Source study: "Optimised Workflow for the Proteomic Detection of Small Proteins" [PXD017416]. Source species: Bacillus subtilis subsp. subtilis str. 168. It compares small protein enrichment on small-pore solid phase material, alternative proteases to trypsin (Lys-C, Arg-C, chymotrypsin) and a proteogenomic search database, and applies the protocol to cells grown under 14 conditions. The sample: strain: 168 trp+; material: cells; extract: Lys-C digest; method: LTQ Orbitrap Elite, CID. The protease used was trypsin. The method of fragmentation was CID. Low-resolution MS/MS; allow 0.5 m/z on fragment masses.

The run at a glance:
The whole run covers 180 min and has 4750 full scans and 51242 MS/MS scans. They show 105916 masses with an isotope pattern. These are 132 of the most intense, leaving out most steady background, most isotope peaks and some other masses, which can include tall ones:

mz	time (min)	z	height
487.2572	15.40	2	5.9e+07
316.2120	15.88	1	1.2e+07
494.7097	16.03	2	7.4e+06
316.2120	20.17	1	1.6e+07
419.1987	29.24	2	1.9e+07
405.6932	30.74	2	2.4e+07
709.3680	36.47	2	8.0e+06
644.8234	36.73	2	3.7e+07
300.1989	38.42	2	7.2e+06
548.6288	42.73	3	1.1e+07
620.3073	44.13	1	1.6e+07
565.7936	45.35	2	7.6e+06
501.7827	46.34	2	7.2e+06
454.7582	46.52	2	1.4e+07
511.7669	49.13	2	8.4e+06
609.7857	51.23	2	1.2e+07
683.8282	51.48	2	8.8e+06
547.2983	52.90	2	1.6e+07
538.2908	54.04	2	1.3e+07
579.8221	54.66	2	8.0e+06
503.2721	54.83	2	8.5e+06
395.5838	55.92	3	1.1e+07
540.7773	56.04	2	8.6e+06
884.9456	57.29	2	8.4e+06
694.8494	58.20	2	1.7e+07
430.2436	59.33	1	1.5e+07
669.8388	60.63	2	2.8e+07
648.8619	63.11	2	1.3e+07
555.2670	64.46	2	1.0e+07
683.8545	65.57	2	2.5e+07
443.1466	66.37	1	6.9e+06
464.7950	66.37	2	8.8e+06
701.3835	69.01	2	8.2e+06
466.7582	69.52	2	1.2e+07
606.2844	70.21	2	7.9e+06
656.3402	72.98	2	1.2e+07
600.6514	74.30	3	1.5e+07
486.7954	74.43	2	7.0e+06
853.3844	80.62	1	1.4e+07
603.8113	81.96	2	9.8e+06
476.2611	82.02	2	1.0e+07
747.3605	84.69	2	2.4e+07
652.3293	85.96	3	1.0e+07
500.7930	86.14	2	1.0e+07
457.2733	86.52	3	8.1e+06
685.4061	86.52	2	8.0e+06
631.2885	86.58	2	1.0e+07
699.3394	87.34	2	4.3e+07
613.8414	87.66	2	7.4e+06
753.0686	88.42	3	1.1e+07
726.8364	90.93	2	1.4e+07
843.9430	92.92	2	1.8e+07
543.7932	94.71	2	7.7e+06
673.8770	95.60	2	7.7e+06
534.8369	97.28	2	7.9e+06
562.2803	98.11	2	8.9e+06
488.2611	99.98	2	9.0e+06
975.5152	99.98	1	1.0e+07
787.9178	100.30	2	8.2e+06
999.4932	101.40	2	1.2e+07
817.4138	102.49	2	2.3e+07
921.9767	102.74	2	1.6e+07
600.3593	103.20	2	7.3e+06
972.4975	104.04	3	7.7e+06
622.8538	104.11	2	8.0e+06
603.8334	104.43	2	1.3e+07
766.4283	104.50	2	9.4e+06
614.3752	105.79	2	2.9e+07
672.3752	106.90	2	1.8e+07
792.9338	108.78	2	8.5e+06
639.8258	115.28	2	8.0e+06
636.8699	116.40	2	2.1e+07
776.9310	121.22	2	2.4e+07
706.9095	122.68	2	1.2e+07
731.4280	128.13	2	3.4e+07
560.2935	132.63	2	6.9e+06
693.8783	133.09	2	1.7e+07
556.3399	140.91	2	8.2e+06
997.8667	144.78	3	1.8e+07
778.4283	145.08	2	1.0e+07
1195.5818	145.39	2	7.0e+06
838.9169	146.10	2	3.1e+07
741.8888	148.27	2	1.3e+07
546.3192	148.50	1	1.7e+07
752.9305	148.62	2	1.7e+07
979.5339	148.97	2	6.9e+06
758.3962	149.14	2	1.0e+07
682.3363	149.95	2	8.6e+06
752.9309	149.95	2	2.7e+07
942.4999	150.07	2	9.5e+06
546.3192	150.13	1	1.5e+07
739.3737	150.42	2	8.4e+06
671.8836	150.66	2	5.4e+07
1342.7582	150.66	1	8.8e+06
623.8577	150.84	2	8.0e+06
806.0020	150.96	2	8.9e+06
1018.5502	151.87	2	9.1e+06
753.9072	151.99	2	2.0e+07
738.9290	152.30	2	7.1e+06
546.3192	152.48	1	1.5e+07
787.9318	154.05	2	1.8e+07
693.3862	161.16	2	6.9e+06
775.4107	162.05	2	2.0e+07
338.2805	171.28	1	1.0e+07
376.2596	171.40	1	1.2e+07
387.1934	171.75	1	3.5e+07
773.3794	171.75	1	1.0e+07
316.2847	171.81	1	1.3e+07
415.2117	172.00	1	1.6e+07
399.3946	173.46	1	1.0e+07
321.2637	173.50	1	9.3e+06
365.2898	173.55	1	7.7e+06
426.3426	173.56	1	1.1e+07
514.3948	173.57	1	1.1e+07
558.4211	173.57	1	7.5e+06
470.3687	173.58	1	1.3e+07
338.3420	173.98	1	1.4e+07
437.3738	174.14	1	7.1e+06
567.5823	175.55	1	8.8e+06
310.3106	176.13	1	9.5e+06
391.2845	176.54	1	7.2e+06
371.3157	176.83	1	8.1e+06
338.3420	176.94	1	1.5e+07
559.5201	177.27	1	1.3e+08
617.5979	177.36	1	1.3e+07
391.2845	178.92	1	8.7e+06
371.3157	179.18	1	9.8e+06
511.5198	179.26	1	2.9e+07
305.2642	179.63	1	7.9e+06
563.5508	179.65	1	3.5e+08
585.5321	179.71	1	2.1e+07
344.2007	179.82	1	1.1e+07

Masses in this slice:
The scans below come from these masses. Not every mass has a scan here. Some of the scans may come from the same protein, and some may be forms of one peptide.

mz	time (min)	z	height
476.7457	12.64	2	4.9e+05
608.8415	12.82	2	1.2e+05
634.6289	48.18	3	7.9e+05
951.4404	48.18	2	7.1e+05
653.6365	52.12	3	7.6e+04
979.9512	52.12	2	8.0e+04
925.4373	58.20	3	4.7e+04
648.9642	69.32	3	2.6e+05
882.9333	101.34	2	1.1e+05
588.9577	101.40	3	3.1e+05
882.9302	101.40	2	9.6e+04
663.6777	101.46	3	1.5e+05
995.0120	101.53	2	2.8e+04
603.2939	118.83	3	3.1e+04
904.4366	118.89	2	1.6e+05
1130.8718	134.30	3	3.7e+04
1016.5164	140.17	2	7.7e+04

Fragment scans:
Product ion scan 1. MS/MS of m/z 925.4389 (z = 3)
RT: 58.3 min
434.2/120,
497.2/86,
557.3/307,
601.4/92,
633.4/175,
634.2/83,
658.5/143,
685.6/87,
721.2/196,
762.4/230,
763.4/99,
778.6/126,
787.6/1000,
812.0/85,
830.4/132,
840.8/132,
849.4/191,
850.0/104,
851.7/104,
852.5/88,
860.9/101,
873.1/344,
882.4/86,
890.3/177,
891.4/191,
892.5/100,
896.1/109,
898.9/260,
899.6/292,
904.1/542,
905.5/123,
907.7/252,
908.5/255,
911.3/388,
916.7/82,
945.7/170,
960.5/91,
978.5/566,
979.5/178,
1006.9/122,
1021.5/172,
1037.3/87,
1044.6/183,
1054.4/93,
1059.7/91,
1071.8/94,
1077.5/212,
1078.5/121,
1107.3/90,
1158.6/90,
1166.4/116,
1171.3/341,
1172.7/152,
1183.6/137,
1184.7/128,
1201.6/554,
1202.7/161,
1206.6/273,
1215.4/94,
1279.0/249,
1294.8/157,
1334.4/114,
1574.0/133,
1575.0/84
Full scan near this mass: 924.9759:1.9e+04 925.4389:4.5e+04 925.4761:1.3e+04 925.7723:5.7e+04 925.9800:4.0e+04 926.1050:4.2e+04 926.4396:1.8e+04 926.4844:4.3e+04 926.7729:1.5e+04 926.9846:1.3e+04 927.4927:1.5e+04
Shortlist: unknown

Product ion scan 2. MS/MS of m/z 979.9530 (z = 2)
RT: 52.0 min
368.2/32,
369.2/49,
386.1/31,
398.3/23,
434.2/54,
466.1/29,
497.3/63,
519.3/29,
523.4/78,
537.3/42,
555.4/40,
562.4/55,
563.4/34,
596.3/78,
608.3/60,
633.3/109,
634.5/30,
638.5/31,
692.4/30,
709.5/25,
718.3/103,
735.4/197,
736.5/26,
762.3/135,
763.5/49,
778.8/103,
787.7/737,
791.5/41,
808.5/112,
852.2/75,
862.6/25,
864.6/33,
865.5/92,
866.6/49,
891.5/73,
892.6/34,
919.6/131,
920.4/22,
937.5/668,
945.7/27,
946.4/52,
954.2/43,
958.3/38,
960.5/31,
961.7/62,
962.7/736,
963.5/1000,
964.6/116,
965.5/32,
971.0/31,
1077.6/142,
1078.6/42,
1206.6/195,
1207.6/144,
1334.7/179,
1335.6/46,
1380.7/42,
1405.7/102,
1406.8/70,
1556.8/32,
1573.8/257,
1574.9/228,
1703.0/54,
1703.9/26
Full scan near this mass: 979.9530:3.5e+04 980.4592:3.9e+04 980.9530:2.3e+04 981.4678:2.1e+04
Shortlist: not identified

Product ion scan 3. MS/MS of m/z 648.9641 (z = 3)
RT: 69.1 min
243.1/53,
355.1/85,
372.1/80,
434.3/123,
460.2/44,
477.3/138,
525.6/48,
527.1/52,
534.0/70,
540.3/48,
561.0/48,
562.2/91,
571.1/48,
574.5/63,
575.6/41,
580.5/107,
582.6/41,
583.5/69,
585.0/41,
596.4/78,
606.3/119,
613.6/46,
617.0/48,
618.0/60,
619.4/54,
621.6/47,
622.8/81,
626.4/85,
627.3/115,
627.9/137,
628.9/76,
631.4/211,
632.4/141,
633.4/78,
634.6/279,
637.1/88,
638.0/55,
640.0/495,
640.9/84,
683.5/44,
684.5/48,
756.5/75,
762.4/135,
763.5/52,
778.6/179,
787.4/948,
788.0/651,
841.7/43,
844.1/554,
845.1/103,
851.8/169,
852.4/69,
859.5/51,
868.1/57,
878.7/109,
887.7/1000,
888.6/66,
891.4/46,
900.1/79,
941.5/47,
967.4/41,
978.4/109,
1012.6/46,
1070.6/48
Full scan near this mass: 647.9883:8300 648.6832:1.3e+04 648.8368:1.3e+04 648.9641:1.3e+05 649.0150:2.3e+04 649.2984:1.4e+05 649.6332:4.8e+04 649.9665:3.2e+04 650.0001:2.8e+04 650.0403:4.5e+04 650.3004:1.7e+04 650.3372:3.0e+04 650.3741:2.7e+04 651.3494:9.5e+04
Shortlist:
1. (+43.01)-QAEPAAQEVSEEAQSEAK [likely, 75%]
Fragment ions: 243.1 -> b_2, 355.1 -> b_3-NH3, 372.1 -> b_3, 434.3 -> y_4, 540.3 -> b_5, 562.2 -> y_5, 756.5 -> b_14++, 762.4 -> y_7, 763.5 -> y_7 isotope, 778.6 -> y_15-H2O++, 787.4 -> y_15++, 851.8 -> y_16++, 887.7 -> y_17++, 891.4 -> y_8, 900.1 -> b_17++, 967.4 -> b_9, 978.4 -> y_9

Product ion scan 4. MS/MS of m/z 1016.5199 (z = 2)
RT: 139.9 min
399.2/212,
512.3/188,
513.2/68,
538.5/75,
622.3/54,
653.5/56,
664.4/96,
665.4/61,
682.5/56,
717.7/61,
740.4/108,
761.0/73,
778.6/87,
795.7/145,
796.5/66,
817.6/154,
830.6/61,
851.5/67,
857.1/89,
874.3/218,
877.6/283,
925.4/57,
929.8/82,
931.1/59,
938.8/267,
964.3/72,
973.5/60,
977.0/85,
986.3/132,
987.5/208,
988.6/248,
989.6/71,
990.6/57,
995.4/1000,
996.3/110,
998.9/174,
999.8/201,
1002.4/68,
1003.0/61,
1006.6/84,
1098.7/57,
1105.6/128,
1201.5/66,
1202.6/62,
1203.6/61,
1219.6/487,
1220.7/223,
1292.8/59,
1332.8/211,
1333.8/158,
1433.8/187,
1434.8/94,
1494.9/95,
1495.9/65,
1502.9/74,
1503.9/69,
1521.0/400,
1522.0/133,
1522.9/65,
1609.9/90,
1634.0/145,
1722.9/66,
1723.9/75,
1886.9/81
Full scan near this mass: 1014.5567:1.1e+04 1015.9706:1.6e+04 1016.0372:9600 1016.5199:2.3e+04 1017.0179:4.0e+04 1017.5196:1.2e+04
Shortlist:
1. (+43.01)-IEILSTINVEHSDDLYK [very likely, 85%]
Fragment ions: 399.2 -> b_3, 512.3 -> b_4, 513.2 -> b_4 isotope, 538.5 -> y_4, 653.5 -> y_5, 682.5 -> b_6-H2O, 717.7 -> y_12++, 740.4 -> y_6, 761.0 -> y_13++, 795.7 -> b_7-H2O, 796.5 -> b_7-H2O isotope, 817.6 -> y_14++, 874.3 -> y_15++, 877.6 -> y_7, 929.8 -> y_16-H2O++, 938.8 -> y_16++, 988.6 -> y_8-H2O, 1006.6 -> y_8, 1105.6 -> y_9, 1201.5 -> y_10-H2O, 1219.6 -> y_10, 1220.7 -> y_10 isotope, 1292.8 -> b_11, 1332.8 -> y_11, 1333.8 -> y_11 isotope, 1433.8 -> y_12, 1434.8 -> y_12 isotope, 1494.9 -> b_13, 1495.9 -> b_13 isotope, 1502.9 -> y_13-H2O, 1521.0 -> y_13, 1522.0 -> y_13 isotope, 1609.9 -> b_14, 1634.0 -> y_14, 1722.9 -> b_15, 1723.9 -> b_15 isotope

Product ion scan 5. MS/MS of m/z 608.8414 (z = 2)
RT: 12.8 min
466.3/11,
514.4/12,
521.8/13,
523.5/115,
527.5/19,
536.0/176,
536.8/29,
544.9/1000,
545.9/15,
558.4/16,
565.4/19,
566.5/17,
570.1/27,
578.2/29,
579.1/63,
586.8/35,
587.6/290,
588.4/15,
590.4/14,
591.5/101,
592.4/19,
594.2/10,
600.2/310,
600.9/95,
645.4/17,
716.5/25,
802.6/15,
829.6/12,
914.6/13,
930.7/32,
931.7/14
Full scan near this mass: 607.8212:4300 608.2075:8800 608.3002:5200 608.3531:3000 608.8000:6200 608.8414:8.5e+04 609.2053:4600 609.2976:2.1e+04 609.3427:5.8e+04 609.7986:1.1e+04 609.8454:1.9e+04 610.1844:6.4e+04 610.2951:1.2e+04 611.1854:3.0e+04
Shortlist:
1. (+43.01)-SRTIASPSARK [likely, 80%]
Fragment ions: 536.0 -> b_10++, 600.2 -> p-H2O++, 716.5 -> y_7, 930.7 -> y_9, 931.7 -> y_9 isotope

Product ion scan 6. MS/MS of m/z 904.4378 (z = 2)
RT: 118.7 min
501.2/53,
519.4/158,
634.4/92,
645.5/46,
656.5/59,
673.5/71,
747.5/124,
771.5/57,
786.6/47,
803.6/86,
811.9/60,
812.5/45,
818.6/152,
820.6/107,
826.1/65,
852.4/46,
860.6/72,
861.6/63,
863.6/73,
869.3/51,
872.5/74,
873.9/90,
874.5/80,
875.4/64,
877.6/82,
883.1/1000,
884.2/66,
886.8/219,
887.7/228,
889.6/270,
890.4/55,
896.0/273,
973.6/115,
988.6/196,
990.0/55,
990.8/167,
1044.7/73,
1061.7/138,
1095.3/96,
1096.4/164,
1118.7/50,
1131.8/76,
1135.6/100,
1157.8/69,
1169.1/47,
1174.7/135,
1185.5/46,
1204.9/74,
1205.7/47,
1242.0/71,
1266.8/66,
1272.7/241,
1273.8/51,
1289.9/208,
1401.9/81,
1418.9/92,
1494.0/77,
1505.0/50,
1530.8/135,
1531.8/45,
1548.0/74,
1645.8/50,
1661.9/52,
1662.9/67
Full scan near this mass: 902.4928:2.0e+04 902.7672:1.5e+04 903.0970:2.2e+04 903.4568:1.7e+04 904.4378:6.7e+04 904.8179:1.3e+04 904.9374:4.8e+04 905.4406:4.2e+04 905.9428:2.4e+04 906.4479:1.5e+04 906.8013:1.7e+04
Shortlist:
1. (+43.01)-RDNLMFGLALDEENK [very likely, 85%]
Fragment ions: 519.4 -> y_4, 634.4 -> y_5, 656.5 -> b_5-NH3, 673.5 -> b_5, 747.5 -> y_6, 803.6 -> b_6-NH3, 818.6 -> y_7, 820.6 -> b_6, 860.6 -> b_7-NH3, 877.6 -> b_7, 973.6 -> b_8-NH3, 988.6 -> y_9, 990.8 -> b_8, 1044.7 -> b_9-NH3, 1061.7 -> b_9, 1118.7 -> y_10-NH3, 1135.6 -> y_10, 1157.8 -> b_10-NH3, 1174.7 -> b_10, 1266.8 -> y_11, 1272.7 -> b_11-NH3, 1273.8 -> b_11-NH3 isotope, 1289.9 -> b_11, 1401.9 -> b_12-NH3, 1418.9 -> b_12, 1494.0 -> y_13, 1530.8 -> b_13-NH3, 1531.8 -> b_13-NH3 isotope, 1548.0 -> b_13, 1661.9 -> b_14

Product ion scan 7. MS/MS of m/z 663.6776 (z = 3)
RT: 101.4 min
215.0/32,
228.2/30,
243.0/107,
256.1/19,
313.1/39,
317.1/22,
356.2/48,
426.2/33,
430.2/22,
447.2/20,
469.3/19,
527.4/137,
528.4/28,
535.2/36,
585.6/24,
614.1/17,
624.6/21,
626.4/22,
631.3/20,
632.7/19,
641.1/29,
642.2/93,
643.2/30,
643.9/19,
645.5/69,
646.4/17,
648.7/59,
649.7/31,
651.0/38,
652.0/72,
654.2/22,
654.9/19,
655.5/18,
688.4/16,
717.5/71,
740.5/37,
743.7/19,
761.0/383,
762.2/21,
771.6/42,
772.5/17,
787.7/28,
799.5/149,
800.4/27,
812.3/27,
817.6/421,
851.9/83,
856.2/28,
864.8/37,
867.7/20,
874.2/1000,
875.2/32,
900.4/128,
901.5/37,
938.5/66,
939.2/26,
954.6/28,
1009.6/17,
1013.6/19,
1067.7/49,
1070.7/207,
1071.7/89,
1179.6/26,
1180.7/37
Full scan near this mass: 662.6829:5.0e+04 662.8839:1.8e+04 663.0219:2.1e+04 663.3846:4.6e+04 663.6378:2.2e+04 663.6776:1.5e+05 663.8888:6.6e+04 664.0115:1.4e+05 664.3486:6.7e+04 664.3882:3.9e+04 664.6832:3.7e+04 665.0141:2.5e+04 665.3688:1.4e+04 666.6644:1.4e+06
Relative to scan 4, the neutral mass is about 43.01 Da lighter. The peaks in common include that scan's y_6, y_13++, y_14++, y_15++ and y_16++. Moved by the same mass: scan 4's b_3 to 356.2.
Shortlist:
1. IEILSTINVEHSDDLYK [very likely, 90%]
Fragment ions: 243.0 -> b_2, 356.2 -> b_3, 740.5 -> y_6, 761.0 -> y_13++, 817.6 -> y_14++, 874.2 -> y_15++, 938.5 -> y_16++

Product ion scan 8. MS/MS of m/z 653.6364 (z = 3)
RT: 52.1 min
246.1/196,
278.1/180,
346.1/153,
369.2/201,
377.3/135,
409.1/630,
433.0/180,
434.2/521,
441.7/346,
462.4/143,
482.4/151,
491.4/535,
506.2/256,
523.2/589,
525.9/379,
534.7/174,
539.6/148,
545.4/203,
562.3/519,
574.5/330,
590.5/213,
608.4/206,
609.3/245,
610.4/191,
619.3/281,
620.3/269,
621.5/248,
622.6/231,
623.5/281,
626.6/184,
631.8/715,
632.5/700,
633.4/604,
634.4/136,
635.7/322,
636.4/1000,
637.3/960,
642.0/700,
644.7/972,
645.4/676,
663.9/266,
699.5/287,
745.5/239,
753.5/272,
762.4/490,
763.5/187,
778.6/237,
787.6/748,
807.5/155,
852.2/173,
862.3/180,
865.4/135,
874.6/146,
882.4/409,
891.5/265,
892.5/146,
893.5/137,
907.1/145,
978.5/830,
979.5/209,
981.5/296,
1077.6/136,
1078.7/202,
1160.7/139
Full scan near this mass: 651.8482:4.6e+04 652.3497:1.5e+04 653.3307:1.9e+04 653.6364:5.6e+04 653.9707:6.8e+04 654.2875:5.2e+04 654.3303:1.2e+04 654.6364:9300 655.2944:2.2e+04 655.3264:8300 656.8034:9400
Shortlist:
1. (+57.02)-QAEPAAQEVSEEAQSEAK [toss-up, 60%]
2. QAE(+57.02)PAAQEVSEEAQSEAK [long shot, 15%]
The peaks do not settle the modification site.
Fragment ions for the first candidate: 369.2 -> b_3-NH3, 434.2 -> y_4, 482.4 -> b_9-H2O++, 491.4 -> b_9++, 525.9 -> b_10-H2O++, 534.7 -> b_10++, 539.6 -> y_10++, 562.3 -> y_5, 590.5 -> b_11-H2O++, 633.4 -> y_6, 634.4 -> y_6 isotope, 663.9 -> b_12++, 699.5 -> b_13++, 753.5 -> b_7, 762.4 -> y_7, 787.6 -> y_15++, 852.2 -> y_16++, 865.4 -> b_8-NH3, 882.4 -> b_8, 891.5 -> y_8, 892.5 -> y_8 isotope, 907.1 -> b_17++, 978.5 -> y_9, 979.5 -> y_9 isotope, 981.5 -> b_9, 1077.6 -> y_10

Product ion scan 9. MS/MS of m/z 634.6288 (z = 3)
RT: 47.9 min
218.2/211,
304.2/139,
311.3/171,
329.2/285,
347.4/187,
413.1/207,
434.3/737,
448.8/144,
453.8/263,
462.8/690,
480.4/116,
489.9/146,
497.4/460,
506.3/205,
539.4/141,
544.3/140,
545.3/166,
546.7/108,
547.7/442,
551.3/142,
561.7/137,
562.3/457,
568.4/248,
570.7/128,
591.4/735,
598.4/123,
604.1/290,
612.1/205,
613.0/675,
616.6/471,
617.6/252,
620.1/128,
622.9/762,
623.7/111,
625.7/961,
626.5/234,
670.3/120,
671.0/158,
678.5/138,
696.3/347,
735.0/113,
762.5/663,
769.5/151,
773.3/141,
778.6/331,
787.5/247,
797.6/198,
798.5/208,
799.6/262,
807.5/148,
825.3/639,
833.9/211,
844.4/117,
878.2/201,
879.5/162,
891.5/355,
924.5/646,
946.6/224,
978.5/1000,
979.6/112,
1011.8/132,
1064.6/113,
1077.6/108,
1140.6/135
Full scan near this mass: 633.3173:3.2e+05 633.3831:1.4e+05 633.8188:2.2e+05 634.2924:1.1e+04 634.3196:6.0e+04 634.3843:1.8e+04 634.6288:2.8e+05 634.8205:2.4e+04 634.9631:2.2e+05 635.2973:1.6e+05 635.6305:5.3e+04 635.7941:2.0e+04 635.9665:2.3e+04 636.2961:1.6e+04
Shortlist:
1. QAEPAAQEVSEEAQSEAK [near certain, 99%]
Fragment ions: 218.2 -> y_2, 311.3 -> b_3-H2O, 329.2 -> b_3, 347.4 -> y_3, 434.3 -> y_4, 453.8 -> b_9-H2O++, 462.8 -> b_9++, 489.9 -> y_9++, 497.4 -> b_5 or b_10-H2O++, 506.3 -> b_10++, 539.4 -> y_10++, 545.3 -> y_5-NH3, 551.3 -> b_6-NH3, 562.3 -> y_5, 568.4 -> b_6, 604.1 -> y_11++, 671.0 -> b_13++, 696.3 -> b_7, 735.0 -> b_14++, 762.5 -> y_7, 769.5 -> b_15-H2O++, 778.6 -> b_15++, 787.5 -> y_15++, 833.9 -> b_16-H2O++, 891.5 -> y_8, 924.5 -> b_9, 978.5 -> y_9, 979.6 -> y_9 isotope, 1077.6 -> y_10, 1140.6 -> b_11

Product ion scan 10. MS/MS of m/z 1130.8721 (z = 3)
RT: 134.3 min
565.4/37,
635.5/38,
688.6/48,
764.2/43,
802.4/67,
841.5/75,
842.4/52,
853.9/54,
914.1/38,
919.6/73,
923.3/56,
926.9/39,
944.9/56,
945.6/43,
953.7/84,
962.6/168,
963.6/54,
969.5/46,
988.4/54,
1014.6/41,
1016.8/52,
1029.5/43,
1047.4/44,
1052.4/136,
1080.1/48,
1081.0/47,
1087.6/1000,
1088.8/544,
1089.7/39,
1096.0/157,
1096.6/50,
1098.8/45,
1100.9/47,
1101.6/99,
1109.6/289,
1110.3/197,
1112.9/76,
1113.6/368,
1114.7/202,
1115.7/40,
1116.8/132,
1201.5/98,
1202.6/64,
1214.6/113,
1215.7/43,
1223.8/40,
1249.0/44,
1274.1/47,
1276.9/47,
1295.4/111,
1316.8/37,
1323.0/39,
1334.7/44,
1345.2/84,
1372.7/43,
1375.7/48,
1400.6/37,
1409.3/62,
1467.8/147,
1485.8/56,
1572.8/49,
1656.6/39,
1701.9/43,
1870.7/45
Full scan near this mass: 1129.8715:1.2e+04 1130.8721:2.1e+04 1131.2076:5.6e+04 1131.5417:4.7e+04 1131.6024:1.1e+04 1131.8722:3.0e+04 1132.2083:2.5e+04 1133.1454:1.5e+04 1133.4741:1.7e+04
Shortlist:
1. DSGDTVQVGEIIGTISEGAGESSAPAPTEK(+43.01)TESK [toss-up, 40%]
Fragment ions: 635.5 -> y_5, 802.4 -> b_8, 841.5 -> b_9-H2O, 953.7 -> y_19++, 962.6 -> y_8, 963.6 -> y_8 isotope, 988.4 -> b_10, 1052.4 -> b_22++, 1080.1 -> y_22-H2O++, 1096.0 -> b_23++, 1101.6 -> b_11, 1113.6 -> y_10-NH3, 1114.7 -> y_10-NH3 isotope, 1214.6 -> b_12, 1215.7 -> b_12 isotope, 1295.4 -> y_26++, 1372.7 -> b_14, 1375.7 -> y_13, 1467.8 -> b_15-H2O, 1485.8 -> b_15, 1572.8 -> b_16, 1701.9 -> b_17

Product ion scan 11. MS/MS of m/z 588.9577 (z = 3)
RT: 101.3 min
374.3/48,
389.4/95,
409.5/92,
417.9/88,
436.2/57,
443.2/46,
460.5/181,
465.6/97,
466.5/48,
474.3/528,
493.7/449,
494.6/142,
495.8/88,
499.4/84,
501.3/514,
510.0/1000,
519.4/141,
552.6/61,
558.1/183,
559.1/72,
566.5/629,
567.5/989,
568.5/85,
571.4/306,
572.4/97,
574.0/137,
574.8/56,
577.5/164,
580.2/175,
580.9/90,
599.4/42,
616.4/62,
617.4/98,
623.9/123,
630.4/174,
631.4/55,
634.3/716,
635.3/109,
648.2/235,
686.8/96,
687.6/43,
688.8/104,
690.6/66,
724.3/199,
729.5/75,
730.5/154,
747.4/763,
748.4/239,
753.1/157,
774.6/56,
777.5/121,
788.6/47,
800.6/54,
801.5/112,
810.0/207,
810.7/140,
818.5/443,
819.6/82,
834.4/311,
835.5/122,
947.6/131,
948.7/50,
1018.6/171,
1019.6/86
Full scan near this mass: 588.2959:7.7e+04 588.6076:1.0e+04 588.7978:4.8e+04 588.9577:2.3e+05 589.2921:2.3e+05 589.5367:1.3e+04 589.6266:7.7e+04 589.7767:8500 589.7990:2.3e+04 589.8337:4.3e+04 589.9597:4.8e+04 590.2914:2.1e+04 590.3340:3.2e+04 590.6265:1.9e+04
Compared with scan 6, the neutral mass is about 43.01 Da lighter. Recurring here: scan 6's y_4, y_5, y_6 and y_7. Shifted by that mass: scan 6's b_5 to 630.4, b_6 to 777.5, b_7 to 834.4, b_8 to 947.6, b_9 to 1018.6.
Shortlist:
1. RDNLMFGLALDEENK [near certain, 99%]
Fragment ions: 374.3 -> y_6++, 389.4 -> b_6++, 417.9 -> b_7++, 474.3 -> b_8++, 499.4 -> b_4, 510.0 -> b_9++, 519.4 -> y_4, 566.5 -> b_10++, 616.4 -> y_5-H2O, 623.9 -> b_11++, 630.4 -> b_5, 631.4 -> b_5 isotope, 634.3 -> y_5, 635.3 -> y_5 isotope, 688.8 -> b_12++, 690.6 -> y_12++, 729.5 -> y_6-H2O, 747.4 -> y_6, 748.4 -> y_6 isotope, 753.1 -> b_13++, 777.5 -> b_6, 810.0 -> b_14++, 818.5 -> y_7, 819.6 -> y_7 isotope, 834.4 -> b_7, 835.5 -> b_7 isotope, 947.6 -> b_8, 948.7 -> b_8 isotope, 1018.6 -> b_9, 1019.6 -> b_9 isotope

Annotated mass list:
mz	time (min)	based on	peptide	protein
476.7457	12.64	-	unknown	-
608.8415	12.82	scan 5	(+43.01)-SRTIASPSARK (uncertain)	odhB, if the peptide is right
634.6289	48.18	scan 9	QAEPAAQEVSEEAQSEAK	odhB
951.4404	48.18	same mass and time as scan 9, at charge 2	QAEPAAQEVSEEAQSEAK	odhB
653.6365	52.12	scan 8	(+57.02)-QAEPAAQEVSEEAQSEAK (uncertain)	odhB, if the peptide is right
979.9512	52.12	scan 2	unknown	-
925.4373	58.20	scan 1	unknown	-
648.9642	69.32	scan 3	(+43.01)-QAEPAAQEVSEEAQSEAK (uncertain)	odhB, if the peptide is right
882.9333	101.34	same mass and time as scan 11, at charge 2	RDNLMFGLALDEENK	ypmA
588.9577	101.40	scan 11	RDNLMFGLALDEENK	ypmA
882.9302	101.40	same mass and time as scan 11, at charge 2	RDNLMFGLALDEENK	ypmA
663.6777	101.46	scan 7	IEILSTINVEHSDDLYK	ypmA
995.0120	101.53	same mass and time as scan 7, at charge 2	IEILSTINVEHSDDLYK	ypmA
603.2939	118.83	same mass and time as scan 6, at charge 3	(+43.01)-RDNLMFGLALDEENK	ypmA
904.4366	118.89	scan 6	(+43.01)-RDNLMFGLALDEENK	ypmA
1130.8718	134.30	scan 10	DSGDTVQVGEIIGTISEGAGESSAPAPTEK(+43.01)TESK (only a guess)	odhB, if the peptide is right
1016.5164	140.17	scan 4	(+43.01)-IEILSTINVEHSDDLYK	ypmA

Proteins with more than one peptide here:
- Scans 4, 6, 7 and 11: 2 peptides of Uncharacterized protein YpmA (ypmA, P54395). These scans cover residues 5-21 and 32-46 of its 56 residues.